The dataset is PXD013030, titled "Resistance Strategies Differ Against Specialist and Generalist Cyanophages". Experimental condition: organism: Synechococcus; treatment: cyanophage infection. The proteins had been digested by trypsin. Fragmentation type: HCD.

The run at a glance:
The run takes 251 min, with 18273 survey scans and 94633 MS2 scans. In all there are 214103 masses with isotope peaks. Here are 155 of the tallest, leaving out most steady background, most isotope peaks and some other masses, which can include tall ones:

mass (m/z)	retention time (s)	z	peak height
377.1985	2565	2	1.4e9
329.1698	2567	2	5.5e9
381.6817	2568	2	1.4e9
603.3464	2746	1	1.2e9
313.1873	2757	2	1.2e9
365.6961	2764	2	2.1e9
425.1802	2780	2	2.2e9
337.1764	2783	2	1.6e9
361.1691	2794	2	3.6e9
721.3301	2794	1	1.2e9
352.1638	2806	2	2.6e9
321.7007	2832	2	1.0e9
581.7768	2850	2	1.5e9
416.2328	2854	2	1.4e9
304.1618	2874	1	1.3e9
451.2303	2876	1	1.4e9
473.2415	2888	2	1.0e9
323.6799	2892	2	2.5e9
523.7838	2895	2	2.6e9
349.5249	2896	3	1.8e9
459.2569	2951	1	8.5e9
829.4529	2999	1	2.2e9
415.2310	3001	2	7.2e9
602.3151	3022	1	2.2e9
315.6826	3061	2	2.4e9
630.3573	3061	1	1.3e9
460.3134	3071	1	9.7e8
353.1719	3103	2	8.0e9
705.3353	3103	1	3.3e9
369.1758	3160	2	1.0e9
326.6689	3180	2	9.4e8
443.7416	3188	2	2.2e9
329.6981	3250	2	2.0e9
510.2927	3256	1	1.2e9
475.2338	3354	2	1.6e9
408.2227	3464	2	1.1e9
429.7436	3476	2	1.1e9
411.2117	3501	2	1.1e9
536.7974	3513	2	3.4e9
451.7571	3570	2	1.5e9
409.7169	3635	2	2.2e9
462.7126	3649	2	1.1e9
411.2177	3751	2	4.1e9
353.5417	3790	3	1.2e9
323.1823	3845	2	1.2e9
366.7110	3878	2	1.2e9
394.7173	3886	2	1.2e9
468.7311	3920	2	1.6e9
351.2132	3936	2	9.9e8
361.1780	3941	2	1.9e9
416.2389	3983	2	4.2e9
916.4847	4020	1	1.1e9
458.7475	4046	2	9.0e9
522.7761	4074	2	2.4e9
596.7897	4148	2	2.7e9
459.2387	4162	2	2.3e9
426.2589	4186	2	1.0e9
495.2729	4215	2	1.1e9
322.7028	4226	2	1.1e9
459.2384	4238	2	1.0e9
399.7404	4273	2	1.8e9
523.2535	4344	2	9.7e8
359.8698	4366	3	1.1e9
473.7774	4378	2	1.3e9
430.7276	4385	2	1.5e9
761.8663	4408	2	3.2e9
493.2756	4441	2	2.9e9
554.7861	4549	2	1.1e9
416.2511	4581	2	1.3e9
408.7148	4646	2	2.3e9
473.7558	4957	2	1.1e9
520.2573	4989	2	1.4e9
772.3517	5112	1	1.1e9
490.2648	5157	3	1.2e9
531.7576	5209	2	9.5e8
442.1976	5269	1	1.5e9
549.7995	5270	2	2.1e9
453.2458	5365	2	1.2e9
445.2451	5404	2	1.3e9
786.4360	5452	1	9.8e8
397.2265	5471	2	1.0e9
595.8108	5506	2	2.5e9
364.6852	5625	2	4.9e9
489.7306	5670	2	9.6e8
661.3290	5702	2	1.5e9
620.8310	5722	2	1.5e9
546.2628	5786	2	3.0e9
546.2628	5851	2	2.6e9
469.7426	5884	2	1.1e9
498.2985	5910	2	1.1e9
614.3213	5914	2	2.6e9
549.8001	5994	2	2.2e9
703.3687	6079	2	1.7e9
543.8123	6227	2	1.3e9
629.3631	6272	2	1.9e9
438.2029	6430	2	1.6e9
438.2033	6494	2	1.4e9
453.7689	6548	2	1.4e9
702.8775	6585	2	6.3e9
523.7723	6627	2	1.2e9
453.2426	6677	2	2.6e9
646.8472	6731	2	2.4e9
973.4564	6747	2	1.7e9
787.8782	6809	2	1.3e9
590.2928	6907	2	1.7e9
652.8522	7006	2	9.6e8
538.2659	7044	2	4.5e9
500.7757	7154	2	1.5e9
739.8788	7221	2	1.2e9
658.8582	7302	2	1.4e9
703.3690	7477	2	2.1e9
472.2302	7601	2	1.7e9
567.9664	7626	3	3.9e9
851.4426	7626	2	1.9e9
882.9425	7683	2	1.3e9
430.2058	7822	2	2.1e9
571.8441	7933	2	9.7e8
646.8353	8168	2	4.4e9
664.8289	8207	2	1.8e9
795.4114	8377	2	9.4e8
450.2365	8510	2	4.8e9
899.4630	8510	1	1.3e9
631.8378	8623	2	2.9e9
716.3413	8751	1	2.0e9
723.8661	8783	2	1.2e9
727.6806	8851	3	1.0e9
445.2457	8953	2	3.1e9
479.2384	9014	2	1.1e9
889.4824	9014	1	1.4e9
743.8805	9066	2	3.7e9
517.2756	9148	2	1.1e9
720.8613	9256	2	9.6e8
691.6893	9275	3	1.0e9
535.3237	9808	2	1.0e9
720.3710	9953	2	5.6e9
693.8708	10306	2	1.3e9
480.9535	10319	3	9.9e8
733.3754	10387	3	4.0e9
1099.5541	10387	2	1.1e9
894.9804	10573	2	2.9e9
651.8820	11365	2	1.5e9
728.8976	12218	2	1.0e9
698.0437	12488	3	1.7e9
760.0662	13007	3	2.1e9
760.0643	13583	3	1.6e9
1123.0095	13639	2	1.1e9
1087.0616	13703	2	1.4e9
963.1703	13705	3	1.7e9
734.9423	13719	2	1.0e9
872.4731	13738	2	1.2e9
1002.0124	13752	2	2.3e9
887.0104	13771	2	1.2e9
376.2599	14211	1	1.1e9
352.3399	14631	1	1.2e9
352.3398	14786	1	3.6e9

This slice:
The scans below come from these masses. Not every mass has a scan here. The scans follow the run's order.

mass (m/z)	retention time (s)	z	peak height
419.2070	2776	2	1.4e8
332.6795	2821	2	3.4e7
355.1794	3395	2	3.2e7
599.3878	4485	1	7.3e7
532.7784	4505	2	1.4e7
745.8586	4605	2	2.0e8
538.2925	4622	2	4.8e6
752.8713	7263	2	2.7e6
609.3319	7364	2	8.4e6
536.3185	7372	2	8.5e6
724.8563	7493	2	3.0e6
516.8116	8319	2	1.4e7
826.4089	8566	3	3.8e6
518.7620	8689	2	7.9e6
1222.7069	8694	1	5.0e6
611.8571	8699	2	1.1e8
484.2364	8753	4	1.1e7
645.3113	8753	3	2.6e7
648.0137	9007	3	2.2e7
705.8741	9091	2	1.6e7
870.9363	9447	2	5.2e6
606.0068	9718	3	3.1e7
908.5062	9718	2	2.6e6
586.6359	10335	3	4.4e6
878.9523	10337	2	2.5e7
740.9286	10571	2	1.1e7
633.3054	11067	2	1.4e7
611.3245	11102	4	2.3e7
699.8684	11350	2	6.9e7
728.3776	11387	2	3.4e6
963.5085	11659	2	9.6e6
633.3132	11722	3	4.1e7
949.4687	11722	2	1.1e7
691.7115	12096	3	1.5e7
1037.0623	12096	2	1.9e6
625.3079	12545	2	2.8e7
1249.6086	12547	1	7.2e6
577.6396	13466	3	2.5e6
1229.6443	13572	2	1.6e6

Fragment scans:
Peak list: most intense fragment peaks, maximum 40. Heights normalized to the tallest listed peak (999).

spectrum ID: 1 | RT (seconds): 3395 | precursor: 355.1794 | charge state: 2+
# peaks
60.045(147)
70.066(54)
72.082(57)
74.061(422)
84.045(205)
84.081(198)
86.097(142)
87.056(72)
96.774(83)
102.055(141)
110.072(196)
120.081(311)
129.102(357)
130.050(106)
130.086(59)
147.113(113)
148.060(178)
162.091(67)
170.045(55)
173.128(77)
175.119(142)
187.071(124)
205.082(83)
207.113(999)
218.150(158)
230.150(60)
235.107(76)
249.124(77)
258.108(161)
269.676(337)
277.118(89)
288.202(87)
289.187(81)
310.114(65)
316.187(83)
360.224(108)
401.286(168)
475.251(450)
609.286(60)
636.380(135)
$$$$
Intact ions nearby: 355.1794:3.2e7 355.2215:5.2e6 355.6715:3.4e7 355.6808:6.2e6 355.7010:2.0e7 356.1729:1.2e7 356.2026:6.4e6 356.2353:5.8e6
Ranking:
1. SFDAAAK (0.99)
Ions assigned:
a1	60.045
imm(K-NH3)	84.081
imm(F)	120.081
y1-H2O	129.102
y1-NH3	130.086
y1	147.113
a2	207.113
y2	218.150
b2	235.107
DAA internal	258.108
y3	289.187
y4	360.224
y5	475.251

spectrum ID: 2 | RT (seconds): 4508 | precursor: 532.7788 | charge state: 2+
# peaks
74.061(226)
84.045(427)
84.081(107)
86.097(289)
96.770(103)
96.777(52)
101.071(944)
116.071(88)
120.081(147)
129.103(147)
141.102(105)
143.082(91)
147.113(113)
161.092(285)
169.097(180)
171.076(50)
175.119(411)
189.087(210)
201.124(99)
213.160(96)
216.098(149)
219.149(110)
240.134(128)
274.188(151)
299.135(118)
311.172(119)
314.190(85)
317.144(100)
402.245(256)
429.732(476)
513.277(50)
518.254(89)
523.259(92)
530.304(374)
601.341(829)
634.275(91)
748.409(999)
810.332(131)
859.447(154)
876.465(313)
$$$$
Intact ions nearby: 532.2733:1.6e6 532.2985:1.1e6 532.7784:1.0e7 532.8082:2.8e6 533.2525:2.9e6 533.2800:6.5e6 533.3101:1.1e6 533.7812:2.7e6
Ranking:
1. TSQFAQQVR (0.99)
Ions assigned:
a1	74.061
imm(Q-NH3)	84.045
imm(Q)	101.071
imm(F)	120.081
a2	161.092
b2-H2O	171.076
y1	175.119
b2	189.087
SQ internal	216.098
y2	274.188
b3-H2O	299.135
b3	317.144
y3	402.245
y4-NH3	513.277
y4	530.304
y5	601.341
y6	748.409
y7-NH3	859.447
y7	876.465

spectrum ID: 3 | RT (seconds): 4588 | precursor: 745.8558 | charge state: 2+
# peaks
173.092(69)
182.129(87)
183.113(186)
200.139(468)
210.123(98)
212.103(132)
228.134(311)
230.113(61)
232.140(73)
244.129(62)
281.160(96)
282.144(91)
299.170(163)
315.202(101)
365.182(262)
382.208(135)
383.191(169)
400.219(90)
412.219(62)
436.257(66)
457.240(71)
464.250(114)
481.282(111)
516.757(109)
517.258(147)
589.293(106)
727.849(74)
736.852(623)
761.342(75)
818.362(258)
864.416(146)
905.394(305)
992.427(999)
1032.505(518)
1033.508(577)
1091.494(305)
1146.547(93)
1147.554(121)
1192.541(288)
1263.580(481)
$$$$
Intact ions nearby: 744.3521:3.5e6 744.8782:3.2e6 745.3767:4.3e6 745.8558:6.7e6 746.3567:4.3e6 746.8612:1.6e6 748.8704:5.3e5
Ranking:
1. QVATVSSGGDEEVGR (0.99)
Ions assigned:
AT internal	173.092
a2	200.139
b2-H2O	210.123
b2	228.134
y2	232.140
b3-H2O	281.160
b3-NH3	282.144
b3	299.170
b4-H2O	382.208
b4-NH3	383.191
b4	400.219
y5	589.293
prec-H2O^2+	736.852
y7	761.342
y8	818.362
y9	905.394
y10	992.427
y11	1091.494
y12	1192.541
y13	1263.580

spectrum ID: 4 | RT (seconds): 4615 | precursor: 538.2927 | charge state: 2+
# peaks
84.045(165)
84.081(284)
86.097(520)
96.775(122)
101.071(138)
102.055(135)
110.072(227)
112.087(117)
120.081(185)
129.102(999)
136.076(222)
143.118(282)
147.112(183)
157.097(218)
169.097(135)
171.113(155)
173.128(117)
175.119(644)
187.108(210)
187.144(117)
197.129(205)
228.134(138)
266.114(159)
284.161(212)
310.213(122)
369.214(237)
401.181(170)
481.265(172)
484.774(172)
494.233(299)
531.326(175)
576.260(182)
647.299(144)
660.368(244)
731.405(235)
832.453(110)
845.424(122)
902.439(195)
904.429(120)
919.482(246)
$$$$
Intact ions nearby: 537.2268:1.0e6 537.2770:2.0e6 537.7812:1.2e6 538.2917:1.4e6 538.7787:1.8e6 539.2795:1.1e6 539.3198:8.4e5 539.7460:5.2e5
Ranking:
1. GVSTAETGVVR (0.99)
Ions assigned:
imm(E-H2O)	84.045
imm(E)	102.055
imm(R-NH3)	112.087
a2	129.102
b2	157.097
y1	175.119
y5	531.326
y6	660.368
y7	731.405
y8	832.453
y9	919.482

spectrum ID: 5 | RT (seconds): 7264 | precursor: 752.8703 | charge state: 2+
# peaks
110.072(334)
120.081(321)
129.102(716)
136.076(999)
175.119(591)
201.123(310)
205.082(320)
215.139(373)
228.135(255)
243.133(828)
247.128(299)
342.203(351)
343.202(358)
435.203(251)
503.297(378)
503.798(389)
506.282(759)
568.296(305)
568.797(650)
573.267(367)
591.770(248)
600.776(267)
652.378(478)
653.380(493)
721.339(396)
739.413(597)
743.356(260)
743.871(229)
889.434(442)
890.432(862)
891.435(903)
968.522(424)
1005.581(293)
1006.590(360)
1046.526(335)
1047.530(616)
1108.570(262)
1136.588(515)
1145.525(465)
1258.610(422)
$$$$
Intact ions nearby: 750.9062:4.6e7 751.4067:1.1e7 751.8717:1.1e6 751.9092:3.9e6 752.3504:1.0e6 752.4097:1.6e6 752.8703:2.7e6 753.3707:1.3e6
Ranking: unknown

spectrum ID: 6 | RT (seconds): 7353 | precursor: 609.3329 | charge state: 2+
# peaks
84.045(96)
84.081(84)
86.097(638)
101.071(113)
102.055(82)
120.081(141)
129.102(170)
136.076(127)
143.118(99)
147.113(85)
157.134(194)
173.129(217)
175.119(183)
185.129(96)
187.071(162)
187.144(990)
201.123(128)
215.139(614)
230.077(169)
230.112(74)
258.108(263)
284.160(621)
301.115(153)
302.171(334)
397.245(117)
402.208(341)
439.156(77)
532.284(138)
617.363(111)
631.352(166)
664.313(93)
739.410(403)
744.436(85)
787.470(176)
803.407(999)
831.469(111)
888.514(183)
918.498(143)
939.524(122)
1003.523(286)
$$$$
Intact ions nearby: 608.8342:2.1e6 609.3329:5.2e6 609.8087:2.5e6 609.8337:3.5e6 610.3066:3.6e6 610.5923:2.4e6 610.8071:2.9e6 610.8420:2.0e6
Ranking:
1. TLSIPNM[Oxidation]GGLAK (0.90)
Ions assigned:
imm(K-NH3)	84.081
imm(L/I)	86.097
y1-H2O	129.102
y1	147.113
LA-CO internal	157.134
LA internal	185.129
a2	187.144
y2-NH3	201.123
b2	215.139
b3-H2O	284.160
b3	302.171
b4-H2O	397.245
y8^2+	402.208
y8-CH4SO	739.410
y8	803.407
y10-CH4SO	939.524
y10	1003.523

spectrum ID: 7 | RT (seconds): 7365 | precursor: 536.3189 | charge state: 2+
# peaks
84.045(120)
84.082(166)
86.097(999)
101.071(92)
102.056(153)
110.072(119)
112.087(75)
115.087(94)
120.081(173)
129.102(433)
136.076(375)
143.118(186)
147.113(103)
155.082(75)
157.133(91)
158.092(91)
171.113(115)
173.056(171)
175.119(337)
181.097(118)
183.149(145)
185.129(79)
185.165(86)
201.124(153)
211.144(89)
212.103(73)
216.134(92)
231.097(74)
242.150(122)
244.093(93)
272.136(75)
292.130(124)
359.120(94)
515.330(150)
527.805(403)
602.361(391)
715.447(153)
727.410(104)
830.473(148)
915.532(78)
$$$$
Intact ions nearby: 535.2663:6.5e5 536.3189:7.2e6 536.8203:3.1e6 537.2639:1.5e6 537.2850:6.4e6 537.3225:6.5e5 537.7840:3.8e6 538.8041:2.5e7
Ranking:
1. RDAITGLIGR (0.99)
Ions assigned:
imm(L/I)	86.097
imm(R-NH3)	112.087
y1-NH3	158.092
y1	175.119
b2	272.136
y5	515.330
prec-NH3^2+	527.805
b7	727.410
y9	915.532

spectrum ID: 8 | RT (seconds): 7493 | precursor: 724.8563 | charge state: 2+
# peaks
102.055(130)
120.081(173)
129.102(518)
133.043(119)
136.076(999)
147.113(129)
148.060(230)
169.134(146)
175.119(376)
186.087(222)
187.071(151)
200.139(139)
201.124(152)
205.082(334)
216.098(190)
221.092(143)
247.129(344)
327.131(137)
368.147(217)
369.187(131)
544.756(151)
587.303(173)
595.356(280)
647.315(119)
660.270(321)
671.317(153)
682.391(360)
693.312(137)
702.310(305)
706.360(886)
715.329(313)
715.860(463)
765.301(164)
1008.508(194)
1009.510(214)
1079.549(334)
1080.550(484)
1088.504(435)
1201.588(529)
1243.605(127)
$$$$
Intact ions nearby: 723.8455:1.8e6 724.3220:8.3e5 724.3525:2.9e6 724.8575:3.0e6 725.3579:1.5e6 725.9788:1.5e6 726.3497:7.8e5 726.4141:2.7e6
Ranking:
1. AKIEAAGGTC[Carbamidomethyl]EIID selected as M+1 (0.50)
2. anything else (0.50)
Ions assigned:
imm(E)	102.055
imm(C(cam))	133.043
b2	200.139
y2	247.129
b11^2+	544.756
b11	1088.504
b12	1201.588

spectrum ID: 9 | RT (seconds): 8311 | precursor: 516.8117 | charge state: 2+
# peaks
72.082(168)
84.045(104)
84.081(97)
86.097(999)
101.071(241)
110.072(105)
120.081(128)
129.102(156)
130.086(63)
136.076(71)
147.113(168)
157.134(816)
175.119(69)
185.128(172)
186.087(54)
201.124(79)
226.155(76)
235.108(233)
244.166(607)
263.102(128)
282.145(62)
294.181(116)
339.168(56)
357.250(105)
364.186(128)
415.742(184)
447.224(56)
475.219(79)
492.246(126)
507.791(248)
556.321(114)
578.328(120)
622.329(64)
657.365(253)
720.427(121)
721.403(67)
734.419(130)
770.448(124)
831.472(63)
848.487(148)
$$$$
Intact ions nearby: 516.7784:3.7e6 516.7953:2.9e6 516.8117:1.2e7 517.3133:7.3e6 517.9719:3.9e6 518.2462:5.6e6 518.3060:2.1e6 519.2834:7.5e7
Ranking:
1. AIQSYLIPK (0.99)
Ions assigned:
imm(Q-NH3)	84.045
imm(K-NH3)	84.081
imm(L/I)	86.097
imm(Q)	101.071
y1-H2O	129.102
y1-NH3	130.086
imm(Y)	136.076
y1	147.113
a2	157.134
b2	185.128
y2-H2O	226.155
y2	244.166
y3	357.250
SYL internal	364.186
y7-H2O^2+	415.742
IQSY internal	492.246
y6	720.427
y7	848.487

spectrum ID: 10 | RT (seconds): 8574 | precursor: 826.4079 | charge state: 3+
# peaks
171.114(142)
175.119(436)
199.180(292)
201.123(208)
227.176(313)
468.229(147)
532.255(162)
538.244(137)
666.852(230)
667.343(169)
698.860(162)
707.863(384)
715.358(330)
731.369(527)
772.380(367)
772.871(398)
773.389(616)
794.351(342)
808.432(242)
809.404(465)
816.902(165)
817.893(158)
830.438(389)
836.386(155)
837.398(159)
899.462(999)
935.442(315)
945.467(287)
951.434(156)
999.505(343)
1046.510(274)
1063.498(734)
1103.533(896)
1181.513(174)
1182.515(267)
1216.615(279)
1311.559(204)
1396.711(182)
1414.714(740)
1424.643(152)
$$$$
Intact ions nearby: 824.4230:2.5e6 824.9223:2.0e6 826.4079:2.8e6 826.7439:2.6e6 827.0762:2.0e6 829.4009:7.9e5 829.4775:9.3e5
Ranking:
1. GRM[Oxidation]PSAVGYQPTLGTDVGELQER (0.90)
2. GRMP[Oxidation]SAVGYQPTLGTDVGELQER (0.05)
Localization is not certain.
Ions assigned (first sequence):
AV internal	171.114
y1	175.119
b9^2+	468.229
b10^2+	532.255
y13-H2O^2+	698.860
y13^2+	707.863
b7	715.358
y6	731.369
b8	772.380
y7	830.438
b9	935.442
y8	945.467
b10-CH4SO	999.505
y9	1046.510
b10	1063.498
y10	1103.533
y11	1216.615
y13-H2O	1396.711
y13	1414.714

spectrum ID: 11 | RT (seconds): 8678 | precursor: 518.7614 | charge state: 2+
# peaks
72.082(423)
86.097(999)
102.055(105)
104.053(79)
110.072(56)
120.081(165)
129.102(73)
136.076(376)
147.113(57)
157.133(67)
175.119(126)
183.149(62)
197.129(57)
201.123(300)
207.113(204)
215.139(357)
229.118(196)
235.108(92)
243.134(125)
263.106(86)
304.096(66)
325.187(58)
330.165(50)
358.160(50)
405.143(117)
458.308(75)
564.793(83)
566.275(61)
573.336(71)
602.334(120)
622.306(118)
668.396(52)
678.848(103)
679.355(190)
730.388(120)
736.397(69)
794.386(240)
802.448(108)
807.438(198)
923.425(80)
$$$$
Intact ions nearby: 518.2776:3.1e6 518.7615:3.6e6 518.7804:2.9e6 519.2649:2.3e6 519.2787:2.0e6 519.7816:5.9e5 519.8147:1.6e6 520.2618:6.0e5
Ranking:
1. LEDIRFPM[Oxidation] (0.90)
2. LEDIRFP[Oxidation]M (0.10)
Localization is not certain.
Ions assigned (first sequence):
imm(L/I)	86.097
imm(E)	102.055
imm(M)	104.053
imm(F)	120.081
DI-CO internal	201.123
a2	215.139
DI internal	229.118
b2	243.134
y2	263.106
a3	330.165
b3	358.160
y4	566.275
y5	679.355
y6-CH4SO	730.388
y6	794.386
y7	923.425

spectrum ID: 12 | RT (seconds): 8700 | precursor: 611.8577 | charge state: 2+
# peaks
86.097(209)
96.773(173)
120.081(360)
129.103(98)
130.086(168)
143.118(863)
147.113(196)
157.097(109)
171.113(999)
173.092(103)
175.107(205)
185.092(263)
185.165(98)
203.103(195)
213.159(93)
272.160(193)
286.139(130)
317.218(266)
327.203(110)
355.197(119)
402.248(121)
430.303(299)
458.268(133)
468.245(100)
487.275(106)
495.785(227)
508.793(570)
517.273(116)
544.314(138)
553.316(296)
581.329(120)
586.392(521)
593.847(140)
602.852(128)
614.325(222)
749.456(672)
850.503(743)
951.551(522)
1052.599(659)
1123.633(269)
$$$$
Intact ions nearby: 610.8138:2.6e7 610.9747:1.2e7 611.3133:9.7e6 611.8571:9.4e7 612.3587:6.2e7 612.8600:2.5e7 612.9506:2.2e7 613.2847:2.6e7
Ranking:
1. VATTTYGVLGIK (0.99)
Ions assigned:
imm(L/I)	86.097
y1-H2O	129.103
y1-NH3	130.086
a2	143.118
y1	147.113
GV internal	157.097
b2	171.113
AT internal	173.092
TT-CO internal	175.107
TT-H2O internal	185.092
VL-CO internal	185.165
TT internal	203.103
VL internal	213.159
b3	272.160
y3	317.218
GVLG internal	327.203
b4-H2O	355.197
y4	430.303
y11-H2O^2+	553.316
y6	586.392
prec-H2O^2+	602.852
y7	749.456
y8	850.503
y9	951.551
y10	1052.599
y11	1123.633

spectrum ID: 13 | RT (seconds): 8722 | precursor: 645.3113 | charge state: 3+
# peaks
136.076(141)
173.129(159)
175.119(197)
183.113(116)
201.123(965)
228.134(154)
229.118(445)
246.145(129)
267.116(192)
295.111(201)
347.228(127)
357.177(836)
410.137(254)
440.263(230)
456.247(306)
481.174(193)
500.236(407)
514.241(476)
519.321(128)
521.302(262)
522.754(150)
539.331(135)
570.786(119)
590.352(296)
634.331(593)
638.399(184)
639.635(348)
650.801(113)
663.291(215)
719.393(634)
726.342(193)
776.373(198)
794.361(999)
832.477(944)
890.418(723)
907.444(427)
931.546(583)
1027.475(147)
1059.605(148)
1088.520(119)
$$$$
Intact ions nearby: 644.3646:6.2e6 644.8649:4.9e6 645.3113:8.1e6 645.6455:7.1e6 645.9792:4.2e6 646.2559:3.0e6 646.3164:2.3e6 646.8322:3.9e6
Ranking:
1. RMPDYINHIC[Carbamidomethyl]PQFSR (0.99)
Ions assigned:
imm(Y)	136.076
y1	175.119
b8^2+	514.241
y8^2+	522.754
b9^2+	570.786
y5	634.331
prec-NH3^3+	639.635
b10^2+	650.801
b5	663.291
b6	776.373
y6	794.361
b7	890.418
y7	907.444
b8	1027.475
Another precursor seems to contribute: DLQVIEATATVK/2 at m/z 644.36, with b2 229.118, y3 347.228, b3 357.177, b4 456.247, y6 590.352, y7 719.393, y8 832.477, y9 931.546, y10 1059.605

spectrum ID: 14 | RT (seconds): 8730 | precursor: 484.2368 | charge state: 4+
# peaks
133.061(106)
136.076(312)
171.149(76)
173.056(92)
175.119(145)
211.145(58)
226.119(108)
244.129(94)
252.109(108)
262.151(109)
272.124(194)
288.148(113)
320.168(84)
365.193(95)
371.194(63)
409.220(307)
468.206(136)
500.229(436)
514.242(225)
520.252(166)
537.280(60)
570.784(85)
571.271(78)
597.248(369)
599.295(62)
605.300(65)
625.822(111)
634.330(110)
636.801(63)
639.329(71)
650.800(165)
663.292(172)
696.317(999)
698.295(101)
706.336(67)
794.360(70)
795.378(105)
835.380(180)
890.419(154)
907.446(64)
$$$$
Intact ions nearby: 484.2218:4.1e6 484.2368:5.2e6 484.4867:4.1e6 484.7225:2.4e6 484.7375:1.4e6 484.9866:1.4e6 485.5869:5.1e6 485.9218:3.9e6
Same neutral mass as scan 13, at another charge and at about the same time. Recurring here: scan 13's b7, b8^2+, b9^2+, b10^2+, y1, y5, y6 and y7.
Ranking:
1. RMPDYINHIC[Carbamidomethyl]PQFSR (0.99)
Ions assigned:
imm(Y)	136.076
y1	175.119
PQ internal	226.119
NH internal	252.109
y2	262.151
b2	288.148
INH internal	365.193
y3	409.220
b4	500.229
b8^2+	514.242
y4-NH3	520.252
y4	537.280
b9^2+	570.784
y5	634.330
b10^2+	650.800
b5	663.292
y6	794.360
b7	890.419
y7	907.446

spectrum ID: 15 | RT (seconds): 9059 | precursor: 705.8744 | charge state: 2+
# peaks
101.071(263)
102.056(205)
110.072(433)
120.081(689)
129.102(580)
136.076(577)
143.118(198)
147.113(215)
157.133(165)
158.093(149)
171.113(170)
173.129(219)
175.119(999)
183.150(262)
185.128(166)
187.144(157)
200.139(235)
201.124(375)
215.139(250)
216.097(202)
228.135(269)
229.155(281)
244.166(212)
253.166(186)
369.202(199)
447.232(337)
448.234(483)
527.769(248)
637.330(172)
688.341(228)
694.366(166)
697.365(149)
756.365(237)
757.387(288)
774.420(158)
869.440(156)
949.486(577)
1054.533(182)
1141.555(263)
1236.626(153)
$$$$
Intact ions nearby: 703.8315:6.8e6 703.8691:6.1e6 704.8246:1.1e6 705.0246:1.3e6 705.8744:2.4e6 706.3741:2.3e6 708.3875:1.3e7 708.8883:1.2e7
Ranking:
1. LRFEVEYGLER (0.90)
Ions assigned:
imm(E)	102.056
imm(F)	120.081
imm(Y)	136.076
y1-NH3	158.093
y1	175.119
b2-NH3	253.166
y5	637.330
prec-NH3^2+	697.365
b6-NH3	757.387
b6	774.420
y9	1141.555
b10	1236.626

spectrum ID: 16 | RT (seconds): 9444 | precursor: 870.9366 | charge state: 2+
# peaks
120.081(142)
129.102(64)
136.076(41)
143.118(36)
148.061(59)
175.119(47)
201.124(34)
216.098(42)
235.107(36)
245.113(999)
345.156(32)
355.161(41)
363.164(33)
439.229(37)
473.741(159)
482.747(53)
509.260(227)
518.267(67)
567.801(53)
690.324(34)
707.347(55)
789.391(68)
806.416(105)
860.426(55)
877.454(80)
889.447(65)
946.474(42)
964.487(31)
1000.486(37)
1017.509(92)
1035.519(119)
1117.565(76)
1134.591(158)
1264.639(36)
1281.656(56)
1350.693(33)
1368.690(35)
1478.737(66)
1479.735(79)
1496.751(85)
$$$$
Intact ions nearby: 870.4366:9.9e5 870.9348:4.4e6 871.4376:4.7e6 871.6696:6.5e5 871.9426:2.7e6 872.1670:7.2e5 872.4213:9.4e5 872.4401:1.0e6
Ranking:
1. QVNHDLVASAVFSQPE (0.99)
Ions assigned:
imm(F)	120.081
y1	148.061
SQ internal	216.098
FS internal	235.107
y2	245.113
FSQ-H2O internal	345.156
y3-H2O	355.161
FSQ internal	363.164
b8^2+	439.229
b9-H2O^2+	473.741
b9^2+	482.747
b10-H2O^2+	509.260
b10^2+	518.267
b11^2+	567.801
b6-NH3	690.324
b6	707.347
b7-NH3	789.391
b7	806.416
b8-NH3	860.426
b8	877.454
b9-H2O	946.474
b9	964.487
b10-H2O	1017.509
b10	1035.519
b11-NH3	1117.565
b11	1134.591
b12-NH3	1264.639
b12	1281.656
b13-H2O	1350.693
b13	1368.690
b14-H2O	1478.737
b14-NH3	1479.735
b14	1496.751

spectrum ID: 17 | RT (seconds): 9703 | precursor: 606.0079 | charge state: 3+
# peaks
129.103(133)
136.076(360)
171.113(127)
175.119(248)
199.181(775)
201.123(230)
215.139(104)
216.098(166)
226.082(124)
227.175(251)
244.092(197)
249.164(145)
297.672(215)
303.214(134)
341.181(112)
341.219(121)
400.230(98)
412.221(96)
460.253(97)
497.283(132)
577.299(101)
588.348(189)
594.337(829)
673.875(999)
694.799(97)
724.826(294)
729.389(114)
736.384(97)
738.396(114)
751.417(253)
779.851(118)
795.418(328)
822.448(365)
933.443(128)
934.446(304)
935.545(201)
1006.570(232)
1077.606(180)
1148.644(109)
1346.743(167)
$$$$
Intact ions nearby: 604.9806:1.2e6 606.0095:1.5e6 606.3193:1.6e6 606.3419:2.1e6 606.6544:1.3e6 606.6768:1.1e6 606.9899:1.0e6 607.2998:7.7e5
Ranking:
1. IINEPTAAALAYGLDRK (0.99)
Ions assigned:
y1-H2O	129.103
imm(Y)	136.076
GL internal	171.113
a2	199.181
NE-CO internal	216.098
NE-H2O internal	226.082
b2	227.175
NE internal	244.092
y2	303.214
PTAA internal	341.181
b3	341.219
y3-H2O	400.230
PTAAA internal	412.221
y5	588.348
y13^2+	673.875
y14-H2O^2+	729.389
y14^2+	738.396
y6	751.417
y15^2+	795.418
y7	822.448
y9	1006.570
y10	1077.606
y11	1148.644
y13	1346.743

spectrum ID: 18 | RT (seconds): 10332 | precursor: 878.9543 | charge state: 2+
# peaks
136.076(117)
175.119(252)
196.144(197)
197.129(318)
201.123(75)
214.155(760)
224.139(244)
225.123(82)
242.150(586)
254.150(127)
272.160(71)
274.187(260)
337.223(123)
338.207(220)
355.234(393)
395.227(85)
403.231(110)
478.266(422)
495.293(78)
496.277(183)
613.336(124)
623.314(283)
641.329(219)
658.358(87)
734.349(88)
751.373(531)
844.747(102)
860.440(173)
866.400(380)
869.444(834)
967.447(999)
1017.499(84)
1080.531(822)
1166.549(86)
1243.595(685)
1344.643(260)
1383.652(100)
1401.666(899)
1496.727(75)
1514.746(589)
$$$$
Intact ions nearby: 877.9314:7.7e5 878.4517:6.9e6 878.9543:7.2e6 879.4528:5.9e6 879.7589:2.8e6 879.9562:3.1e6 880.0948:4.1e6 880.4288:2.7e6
Ranking:
1. QLLSTYLGEQGYEVR selected as M+1 (0.99)
Ions assigned:
imm(Y)	136.076
y1	175.119
LS internal	201.123
a2	214.155
b2-H2O	224.139
b2-NH3	225.123
b2	242.150
y2	274.187
b3-H2O	337.223
b3-NH3	338.207
b3	355.234
y3	403.231
y5	623.314
y6-NH3	734.349
y6	751.373
prec-H2O^2+	869.444
y12-H2O	1383.652
y12	1401.666
y13-H2O	1496.727
y13	1514.746

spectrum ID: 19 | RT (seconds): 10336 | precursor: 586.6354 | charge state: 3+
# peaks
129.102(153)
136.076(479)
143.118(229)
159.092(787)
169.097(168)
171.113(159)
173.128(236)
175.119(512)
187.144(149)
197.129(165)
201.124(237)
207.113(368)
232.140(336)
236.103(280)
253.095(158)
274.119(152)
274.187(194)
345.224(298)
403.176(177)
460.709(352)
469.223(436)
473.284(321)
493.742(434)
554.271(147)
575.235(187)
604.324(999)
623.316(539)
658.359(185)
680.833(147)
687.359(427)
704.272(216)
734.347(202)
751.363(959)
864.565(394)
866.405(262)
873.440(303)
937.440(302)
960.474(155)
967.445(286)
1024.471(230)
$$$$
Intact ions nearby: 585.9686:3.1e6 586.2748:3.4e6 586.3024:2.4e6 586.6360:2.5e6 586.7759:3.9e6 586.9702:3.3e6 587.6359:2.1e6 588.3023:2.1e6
Ranking:
1. QLLSTYLGEQGYEVR selected as M+2 (0.70)
2. Q[Deamidated]LLSTYLGEQGYEVR selected as M+1 (0.15)
3. anything else (0.15)
Either deamidation, or the instrument picked a heavier isotope.
Ions assigned (first sequence):
imm(Y)	136.076
y1	175.119
y2	274.187
y8-NH3^2+	460.709
y8^2+	469.223
y5	623.316
y6-NH3	734.347
y8	937.440

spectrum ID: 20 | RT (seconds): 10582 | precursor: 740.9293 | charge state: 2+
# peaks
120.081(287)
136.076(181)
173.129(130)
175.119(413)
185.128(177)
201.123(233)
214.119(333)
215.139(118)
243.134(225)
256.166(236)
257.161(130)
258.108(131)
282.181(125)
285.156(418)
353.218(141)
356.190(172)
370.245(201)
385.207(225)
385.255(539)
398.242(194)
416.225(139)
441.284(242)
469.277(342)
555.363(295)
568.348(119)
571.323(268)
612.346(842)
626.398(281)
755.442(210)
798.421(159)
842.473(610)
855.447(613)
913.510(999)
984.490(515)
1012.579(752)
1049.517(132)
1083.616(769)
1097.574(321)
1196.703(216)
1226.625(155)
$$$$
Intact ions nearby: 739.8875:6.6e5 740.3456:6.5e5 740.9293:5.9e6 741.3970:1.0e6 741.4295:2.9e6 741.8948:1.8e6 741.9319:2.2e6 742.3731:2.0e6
Ranking:
1. GGVALAVASEAGLPIR (0.99)
Ions assigned:
y1	175.119
AL internal	185.128
b3	214.119
ALA internal	256.166
a4	257.161
EAG internal	258.108
b4	285.156
a5	370.245
y3	385.255
b5	398.242
a6	441.284
b6	469.277
y5	555.363
b7	568.348
y6	626.398
y7	755.442
y8	842.473
y9	913.510
y10	1012.579
y11	1083.616
y12	1196.703

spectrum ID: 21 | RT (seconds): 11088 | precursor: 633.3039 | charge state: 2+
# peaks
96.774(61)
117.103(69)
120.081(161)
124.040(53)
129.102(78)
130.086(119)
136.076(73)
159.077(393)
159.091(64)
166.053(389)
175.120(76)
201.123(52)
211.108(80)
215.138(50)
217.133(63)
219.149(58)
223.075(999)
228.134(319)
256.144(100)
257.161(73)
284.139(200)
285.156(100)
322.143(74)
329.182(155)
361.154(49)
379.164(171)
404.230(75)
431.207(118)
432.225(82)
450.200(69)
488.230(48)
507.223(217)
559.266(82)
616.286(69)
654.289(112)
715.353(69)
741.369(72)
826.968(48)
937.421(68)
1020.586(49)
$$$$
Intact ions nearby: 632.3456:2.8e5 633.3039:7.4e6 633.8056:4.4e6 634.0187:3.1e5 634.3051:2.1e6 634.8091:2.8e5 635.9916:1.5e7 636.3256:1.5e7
Ranking:
1. VQTPWFGAGVGM[Oxidation] (0.99)
Ions assigned:
imm(F)	120.081
y2-CH4SO	159.077
imm(W)	159.091
y1	166.053
b2-NH3	211.108
y2	223.075
b2	228.134
PW-CO internal	256.144
PW internal	284.139
GAGV internal	285.156
y3	322.143
b3	329.182
y4-H2O	361.154
y4	379.164
PWF internal	431.207
y5	450.200
PWFG internal	488.230
y6	507.223
PWFGA internal	559.266
PWFGAG internal	616.286
y7	654.289
b6-H2O	741.369
y9	937.421

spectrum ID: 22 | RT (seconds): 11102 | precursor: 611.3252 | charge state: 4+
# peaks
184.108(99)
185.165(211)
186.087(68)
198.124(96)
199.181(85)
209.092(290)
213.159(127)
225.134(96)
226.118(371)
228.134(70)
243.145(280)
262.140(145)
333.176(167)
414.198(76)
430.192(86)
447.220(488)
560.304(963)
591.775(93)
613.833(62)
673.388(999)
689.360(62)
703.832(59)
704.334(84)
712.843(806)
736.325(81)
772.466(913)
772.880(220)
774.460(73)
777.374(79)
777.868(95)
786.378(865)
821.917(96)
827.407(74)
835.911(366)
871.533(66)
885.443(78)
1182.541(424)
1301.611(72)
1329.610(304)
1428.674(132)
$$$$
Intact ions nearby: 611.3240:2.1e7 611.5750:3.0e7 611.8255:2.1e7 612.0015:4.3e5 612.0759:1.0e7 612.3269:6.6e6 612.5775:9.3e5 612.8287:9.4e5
Ranking: unassigned

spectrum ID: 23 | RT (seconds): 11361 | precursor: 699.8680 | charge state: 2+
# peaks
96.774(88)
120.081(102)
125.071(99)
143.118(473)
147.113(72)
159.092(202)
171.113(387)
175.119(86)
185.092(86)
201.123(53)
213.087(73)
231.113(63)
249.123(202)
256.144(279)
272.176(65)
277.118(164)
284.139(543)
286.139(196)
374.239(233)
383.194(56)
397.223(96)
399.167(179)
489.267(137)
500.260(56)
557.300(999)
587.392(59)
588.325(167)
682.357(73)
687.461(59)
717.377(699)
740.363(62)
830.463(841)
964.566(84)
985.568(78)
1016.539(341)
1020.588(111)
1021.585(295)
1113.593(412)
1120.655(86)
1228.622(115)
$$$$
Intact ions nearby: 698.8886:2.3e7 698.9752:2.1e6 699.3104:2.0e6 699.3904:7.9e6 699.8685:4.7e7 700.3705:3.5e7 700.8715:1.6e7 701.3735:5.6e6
Ranking:
1. GLDPWIEVDGGLK (0.90)
2. GLDPWIEVDGGIK (0.10)
I/L variants: identical fragment masses.
Ions assigned (first sequence):
a2	143.118
y1	147.113
imm(W)	159.092
b2	171.113
DP-CO internal	185.092
DP internal	213.087
PW-CO internal	256.144
PW internal	284.139
b3	286.139
y4	374.239
b4	383.194
PWI internal	397.223
DPW internal	399.167
y5	489.267
y9-NH3^2+	500.260
y10^2+	557.300
b6	682.357
y7	717.377
PWIEVD internal	740.363
y8	830.463
y9	1016.539
y10	1113.593
y11	1228.622

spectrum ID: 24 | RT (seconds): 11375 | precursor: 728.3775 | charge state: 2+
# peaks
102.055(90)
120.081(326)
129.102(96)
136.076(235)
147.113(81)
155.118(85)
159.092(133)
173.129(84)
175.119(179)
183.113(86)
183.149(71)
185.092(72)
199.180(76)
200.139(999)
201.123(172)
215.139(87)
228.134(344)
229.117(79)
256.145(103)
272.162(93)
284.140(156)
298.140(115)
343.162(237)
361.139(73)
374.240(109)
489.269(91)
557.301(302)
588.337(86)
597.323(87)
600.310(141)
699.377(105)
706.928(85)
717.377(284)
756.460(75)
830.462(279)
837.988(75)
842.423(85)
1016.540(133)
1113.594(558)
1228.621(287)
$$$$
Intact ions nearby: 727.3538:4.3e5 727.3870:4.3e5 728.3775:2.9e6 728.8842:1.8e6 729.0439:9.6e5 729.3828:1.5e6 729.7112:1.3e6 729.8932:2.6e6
Compared with scan 23, this peptide measures about 57.02 Da heavier. Recurring here: that scan's y4, y5, y7, y8, y9, y10, y10^2+ and y11. Shifted by that mass: scan 23's b2 to 228.134, b3 to 343.162.
Ranking:
1. [Carbamidomethyl]-GLDPWIEVDGGLK (0.55)
2. [Carbamidomethyl]-GLDPWIEVDGGIK (0.20)
3. anything else (0.25)
I/L variants: identical fragment masses.
Ions assigned (first sequence):
imm(E)	102.055
y1-H2O	129.102
y1	147.113
imm(W)	159.092
a2	200.139
LD-CO internal	201.123
b2	228.134
LD internal	229.117
PW-CO internal	256.145
PW internal	284.140
b3	343.162
y4	374.240
y5	489.269
y10^2+	557.301
y6	588.337
y7	717.377
y8	830.462
y9	1016.540
y10	1113.594
y11	1228.621

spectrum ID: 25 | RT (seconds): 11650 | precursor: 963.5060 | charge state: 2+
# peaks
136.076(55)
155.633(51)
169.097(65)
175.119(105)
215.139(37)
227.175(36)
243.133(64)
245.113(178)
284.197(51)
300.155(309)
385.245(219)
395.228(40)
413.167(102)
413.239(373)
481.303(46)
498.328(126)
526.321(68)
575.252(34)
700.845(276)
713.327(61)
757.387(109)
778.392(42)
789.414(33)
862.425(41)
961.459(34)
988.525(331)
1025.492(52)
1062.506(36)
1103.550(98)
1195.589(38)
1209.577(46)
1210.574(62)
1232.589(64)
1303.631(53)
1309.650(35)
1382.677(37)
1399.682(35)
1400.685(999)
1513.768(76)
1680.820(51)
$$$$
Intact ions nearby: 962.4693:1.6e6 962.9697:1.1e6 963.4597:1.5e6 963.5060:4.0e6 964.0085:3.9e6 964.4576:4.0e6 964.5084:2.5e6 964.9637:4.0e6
Ranking:
1. IEGLLPAEDPLSTAAC[Carbamidomethyl]LR (0.50)
2. IEGLLPAEDPISTAAC[Carbamidomethyl]LR (0.50)
I/L variants: identical fragment masses.
Ions assigned (first sequence):
PA internal	169.097
y1	175.119
a2	215.139
LL internal	227.175
b2	243.133
GLL internal	284.197
b3	300.155
a4	385.245
b4-H2O	395.228
PAED internal	413.167
b4	413.239
a5	498.328
b5	526.321
y13^2+	700.845
y14^2+	757.387
y7	778.392
y9	988.525
y10	1103.550
y11	1232.589
y12	1303.631
y13-H2O	1382.677
y13	1400.685
y14	1513.768

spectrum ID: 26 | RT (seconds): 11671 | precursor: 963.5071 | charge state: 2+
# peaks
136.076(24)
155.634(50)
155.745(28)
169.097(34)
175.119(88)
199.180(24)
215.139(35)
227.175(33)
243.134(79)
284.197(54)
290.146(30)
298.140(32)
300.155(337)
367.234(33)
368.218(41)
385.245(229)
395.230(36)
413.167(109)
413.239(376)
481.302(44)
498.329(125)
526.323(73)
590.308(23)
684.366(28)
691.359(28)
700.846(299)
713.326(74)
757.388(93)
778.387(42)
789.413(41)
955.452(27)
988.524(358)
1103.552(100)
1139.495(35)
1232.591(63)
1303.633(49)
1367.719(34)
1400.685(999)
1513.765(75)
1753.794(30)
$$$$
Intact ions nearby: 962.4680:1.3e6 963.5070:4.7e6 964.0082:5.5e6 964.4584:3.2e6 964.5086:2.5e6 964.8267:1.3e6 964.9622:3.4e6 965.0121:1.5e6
Ranking:
1. IEGLLPAEDPLSTAAC[Carbamidomethyl]LR (0.50)
2. IEGLLPAEDPISTAAC[Carbamidomethyl]LR (0.50)
I/L variants: identical fragment masses.
Ions assigned (first sequence):
PA internal	169.097
y1	175.119
LL-CO internal	199.180
a2	215.139
LL internal	227.175
b2	243.134
GLL internal	284.197
PAE internal	298.140
b3	300.155
a4	385.245
b4-H2O	395.230
PAED internal	413.167
b4	413.239
a5	498.329
b5	526.323
y5	590.308
y6	691.359
y13^2+	700.846
y14^2+	757.388
y7	778.387
y9	988.524
y10	1103.552
y11	1232.591
y12	1303.633
y13	1400.685
y14	1513.765

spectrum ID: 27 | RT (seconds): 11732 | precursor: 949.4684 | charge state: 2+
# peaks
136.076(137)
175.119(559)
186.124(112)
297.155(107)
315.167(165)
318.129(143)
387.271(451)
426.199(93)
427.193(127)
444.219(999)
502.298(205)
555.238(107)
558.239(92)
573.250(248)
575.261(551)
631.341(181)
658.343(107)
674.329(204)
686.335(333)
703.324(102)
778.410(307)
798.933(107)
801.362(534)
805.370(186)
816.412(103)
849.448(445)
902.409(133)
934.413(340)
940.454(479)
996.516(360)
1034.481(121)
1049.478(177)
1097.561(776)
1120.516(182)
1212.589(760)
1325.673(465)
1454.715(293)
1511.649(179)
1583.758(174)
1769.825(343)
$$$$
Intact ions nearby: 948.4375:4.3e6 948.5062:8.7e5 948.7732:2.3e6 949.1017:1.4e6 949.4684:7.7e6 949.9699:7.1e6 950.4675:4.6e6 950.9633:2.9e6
Ranking:
1. KGEEELDTFAFEDLVR (0.99)
Ions assigned:
y1	175.119
b2	186.124
b3-H2O	297.155
b3	315.167
y3	387.271
b4-H2O	426.199
y4	502.298
b5-H2O	555.238
b5	573.250
y5	631.341
a6	658.343
b6	686.335
y6	778.410
b7	801.362
y7	849.448
b8	902.409
prec-H2O^2+	940.454
y8	996.516
b9	1049.478
y9	1097.561
b10	1120.516
y10	1212.589
y11	1325.673
y12	1454.715
b13	1511.649
y13	1583.758
y15	1769.825

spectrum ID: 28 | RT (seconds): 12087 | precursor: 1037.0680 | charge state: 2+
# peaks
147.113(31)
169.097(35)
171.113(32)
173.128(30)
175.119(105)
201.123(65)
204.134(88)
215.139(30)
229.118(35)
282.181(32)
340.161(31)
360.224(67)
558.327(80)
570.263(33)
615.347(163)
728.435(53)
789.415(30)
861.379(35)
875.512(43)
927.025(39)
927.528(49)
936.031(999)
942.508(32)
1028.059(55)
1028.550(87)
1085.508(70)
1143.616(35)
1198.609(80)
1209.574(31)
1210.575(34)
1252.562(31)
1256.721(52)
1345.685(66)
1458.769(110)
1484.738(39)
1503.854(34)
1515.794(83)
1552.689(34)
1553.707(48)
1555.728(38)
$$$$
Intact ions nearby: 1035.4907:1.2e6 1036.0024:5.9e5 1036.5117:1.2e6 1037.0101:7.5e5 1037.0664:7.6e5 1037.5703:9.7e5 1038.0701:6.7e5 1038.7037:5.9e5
Ranking:
1. SDPNRPIASFLFLGPTGVGK (0.85)
2. SDPNRPIASFIFLGPTGVGK (0.05)
I/L variants: identical fragment masses.
Ions assigned (first sequence):
y1	147.113
LG internal	171.113
y2	204.134
PIA internal	282.181
y4	360.224
y6	558.327
b5	570.263
y7	615.347
y8	728.435
y18-H2O^2+	927.025
y18-NH3^2+	927.528
y18^2+	936.031
prec-H2O^2+	1028.059
prec-NH3^2+	1028.550
b11	1198.609
b12	1345.685
b13	1458.769
y15	1503.854
b14	1515.794

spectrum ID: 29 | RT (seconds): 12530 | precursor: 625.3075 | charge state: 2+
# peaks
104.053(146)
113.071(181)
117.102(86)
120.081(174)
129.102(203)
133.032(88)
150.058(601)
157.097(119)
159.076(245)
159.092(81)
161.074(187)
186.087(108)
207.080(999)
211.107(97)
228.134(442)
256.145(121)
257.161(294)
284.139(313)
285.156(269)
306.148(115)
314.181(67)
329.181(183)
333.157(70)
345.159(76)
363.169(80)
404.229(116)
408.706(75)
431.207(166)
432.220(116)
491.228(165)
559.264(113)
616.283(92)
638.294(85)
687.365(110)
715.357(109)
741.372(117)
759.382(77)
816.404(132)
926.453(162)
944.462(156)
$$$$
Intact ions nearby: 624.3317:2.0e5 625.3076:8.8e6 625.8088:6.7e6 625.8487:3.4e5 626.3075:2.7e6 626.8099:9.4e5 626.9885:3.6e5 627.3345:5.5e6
Against scan 21, this peptide measures about 15.99 Da lighter. Shared peaks include that scan's b2 and b3. Moved by the same mass: scan 21's y1 to 150.058, y2 to 207.080, y3 to 306.148, y4 to 363.169, y6 to 491.228.
Ranking:
1. VQTPWFGAGVGM (0.99)
Ions assigned:
imm(M)	104.053
imm(F)	120.081
GV-CO internal	129.102
y1	150.058
GV internal	157.097
imm(W)	159.092
GAG internal	186.087
y2	207.080
b2-NH3	211.107
b2	228.134
PW-CO internal	256.145
PW internal	284.139
GAGV internal	285.156
y3	306.148
b3	329.181
FGAG internal	333.157
y4-H2O	345.159
y4	363.169
PWF internal	431.207
y6	491.228
PWFGA internal	559.264
y7	638.294
b6-H2O	741.372
b6	759.382
b7	816.404
b9-H2O	926.453
b9	944.462

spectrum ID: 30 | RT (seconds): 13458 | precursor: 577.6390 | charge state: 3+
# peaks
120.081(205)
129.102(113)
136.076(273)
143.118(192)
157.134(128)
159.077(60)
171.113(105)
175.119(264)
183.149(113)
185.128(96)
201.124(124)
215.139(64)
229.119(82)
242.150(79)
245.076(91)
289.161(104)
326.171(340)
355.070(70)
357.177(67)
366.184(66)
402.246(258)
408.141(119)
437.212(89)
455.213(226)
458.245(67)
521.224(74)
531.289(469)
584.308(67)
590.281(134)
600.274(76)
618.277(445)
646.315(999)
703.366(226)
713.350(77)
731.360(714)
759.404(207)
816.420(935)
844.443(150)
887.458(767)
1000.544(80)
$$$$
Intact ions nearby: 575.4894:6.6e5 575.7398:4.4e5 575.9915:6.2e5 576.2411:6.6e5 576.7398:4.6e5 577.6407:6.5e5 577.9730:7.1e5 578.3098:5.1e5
Ranking:
1. PLDEYLIAGLDEINR (0.70)
2. PLDEYLIAGIDEINR (0.25)
I/L variants: identical fragment masses.
Ions assigned (first sequence):
imm(Y)	136.076
GL-CO internal	143.118
IA-CO internal	157.134
GL internal	171.113
y1	175.119
a2	183.149
IA internal	185.128
LD-CO internal	201.124
LD internal	229.119
IAG internal	242.150
DE internal	245.076
y2	289.161
b3	326.171
EIN internal	357.177
y3	402.246
DEY internal	408.141
b4	455.213
LDEY internal	521.224
y4	531.289
a5	590.281
b5	618.277
y5	646.315
y12^2+	703.366
b6-H2O	713.350
b6	731.360
y6	759.404
y7	816.420
b7	844.443
y8	887.458
y9	1000.544

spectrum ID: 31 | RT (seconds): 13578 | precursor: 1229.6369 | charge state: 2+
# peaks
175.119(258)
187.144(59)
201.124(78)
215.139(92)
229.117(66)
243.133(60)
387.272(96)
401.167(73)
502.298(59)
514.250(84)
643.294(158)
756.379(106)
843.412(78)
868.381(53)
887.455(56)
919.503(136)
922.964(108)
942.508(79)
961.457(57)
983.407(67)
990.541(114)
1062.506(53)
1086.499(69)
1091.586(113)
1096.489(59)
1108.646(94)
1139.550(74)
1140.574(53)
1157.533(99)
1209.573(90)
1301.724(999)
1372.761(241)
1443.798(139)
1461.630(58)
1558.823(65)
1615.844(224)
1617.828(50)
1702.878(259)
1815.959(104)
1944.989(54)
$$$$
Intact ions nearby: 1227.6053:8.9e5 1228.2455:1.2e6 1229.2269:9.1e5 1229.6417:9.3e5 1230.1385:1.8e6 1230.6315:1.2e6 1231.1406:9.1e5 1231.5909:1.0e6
Ranking:
1. GDITIEVDGDAAPLTAGNFVDLVR (0.90)
Ions assigned:
y1	175.119
IT-CO internal	187.144
DI-CO internal	201.124
IT internal	215.139
DI internal	229.117
IE internal	243.133
y3	387.272
EVDG internal	401.167
y4	502.298
b8	843.412
y8	919.503
y9	990.541
b11	1086.499
y10	1091.586
b12	1157.533
y12	1301.724
y13	1372.761
y14	1443.798
y15	1558.823
y16	1615.844

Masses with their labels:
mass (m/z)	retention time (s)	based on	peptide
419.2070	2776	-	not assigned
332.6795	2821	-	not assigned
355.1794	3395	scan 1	SFDAAAK
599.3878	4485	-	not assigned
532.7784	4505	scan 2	TSQFAQQVR
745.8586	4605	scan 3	QVATVSSGGDEEVGR
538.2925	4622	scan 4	GVSTAETGVVR
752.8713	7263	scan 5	not assigned
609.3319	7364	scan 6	TLSIPNM[Oxidation]GGLAK
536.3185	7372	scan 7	RDAITGLIGR
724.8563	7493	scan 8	AKIEAAGGTC[Carbamidomethyl]EIID selected as M+1 (uncertain)
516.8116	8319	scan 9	AIQSYLIPK
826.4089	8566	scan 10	GRM[Oxidation]PSAVGYQPTLGTDVGELQER (site uncertain)
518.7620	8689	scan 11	LEDIRFPM[Oxidation] (site uncertain)
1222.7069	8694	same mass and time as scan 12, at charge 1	VATTTYGVLGIK
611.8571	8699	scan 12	VATTTYGVLGIK
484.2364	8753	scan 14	RMPDYINHIC[Carbamidomethyl]PQFSR
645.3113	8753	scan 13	RMPDYINHIC[Carbamidomethyl]PQFSR
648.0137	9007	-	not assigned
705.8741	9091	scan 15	LRFEVEYGLER
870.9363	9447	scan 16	QVNHDLVASAVFSQPE
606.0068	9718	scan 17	IINEPTAAALAYGLDRK
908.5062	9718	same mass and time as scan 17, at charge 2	IINEPTAAALAYGLDRK
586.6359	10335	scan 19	QLLSTYLGEQGYEVR selected as M+2 (uncertain)
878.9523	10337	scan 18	QLLSTYLGEQGYEVR selected as M+1
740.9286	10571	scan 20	GGVALAVASEAGLPIR
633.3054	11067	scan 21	VQTPWFGAGVGM[Oxidation]
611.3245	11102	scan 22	not assigned
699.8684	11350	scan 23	GLDPWIEVDGGLK
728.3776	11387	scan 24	[Carbamidomethyl]-GLDPWIEVDGGLK (uncertain)
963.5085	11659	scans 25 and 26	IEGLLPAEDPLSTAAC[Carbamidomethyl]LR (I or L uncertain)
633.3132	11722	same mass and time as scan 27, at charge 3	KGEEELDTFAFEDLVR
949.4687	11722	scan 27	KGEEELDTFAFEDLVR
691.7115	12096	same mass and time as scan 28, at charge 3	SDPNRPIASFLFLGPTGVGK
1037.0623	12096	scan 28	SDPNRPIASFLFLGPTGVGK
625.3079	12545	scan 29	VQTPWFGAGVGM
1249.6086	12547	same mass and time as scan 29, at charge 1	VQTPWFGAGVGM
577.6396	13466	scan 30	PLDEYLIAGLDEINR (I or L uncertain)
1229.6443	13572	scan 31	GDITIEVDGDAAPLTAGNFVDLVR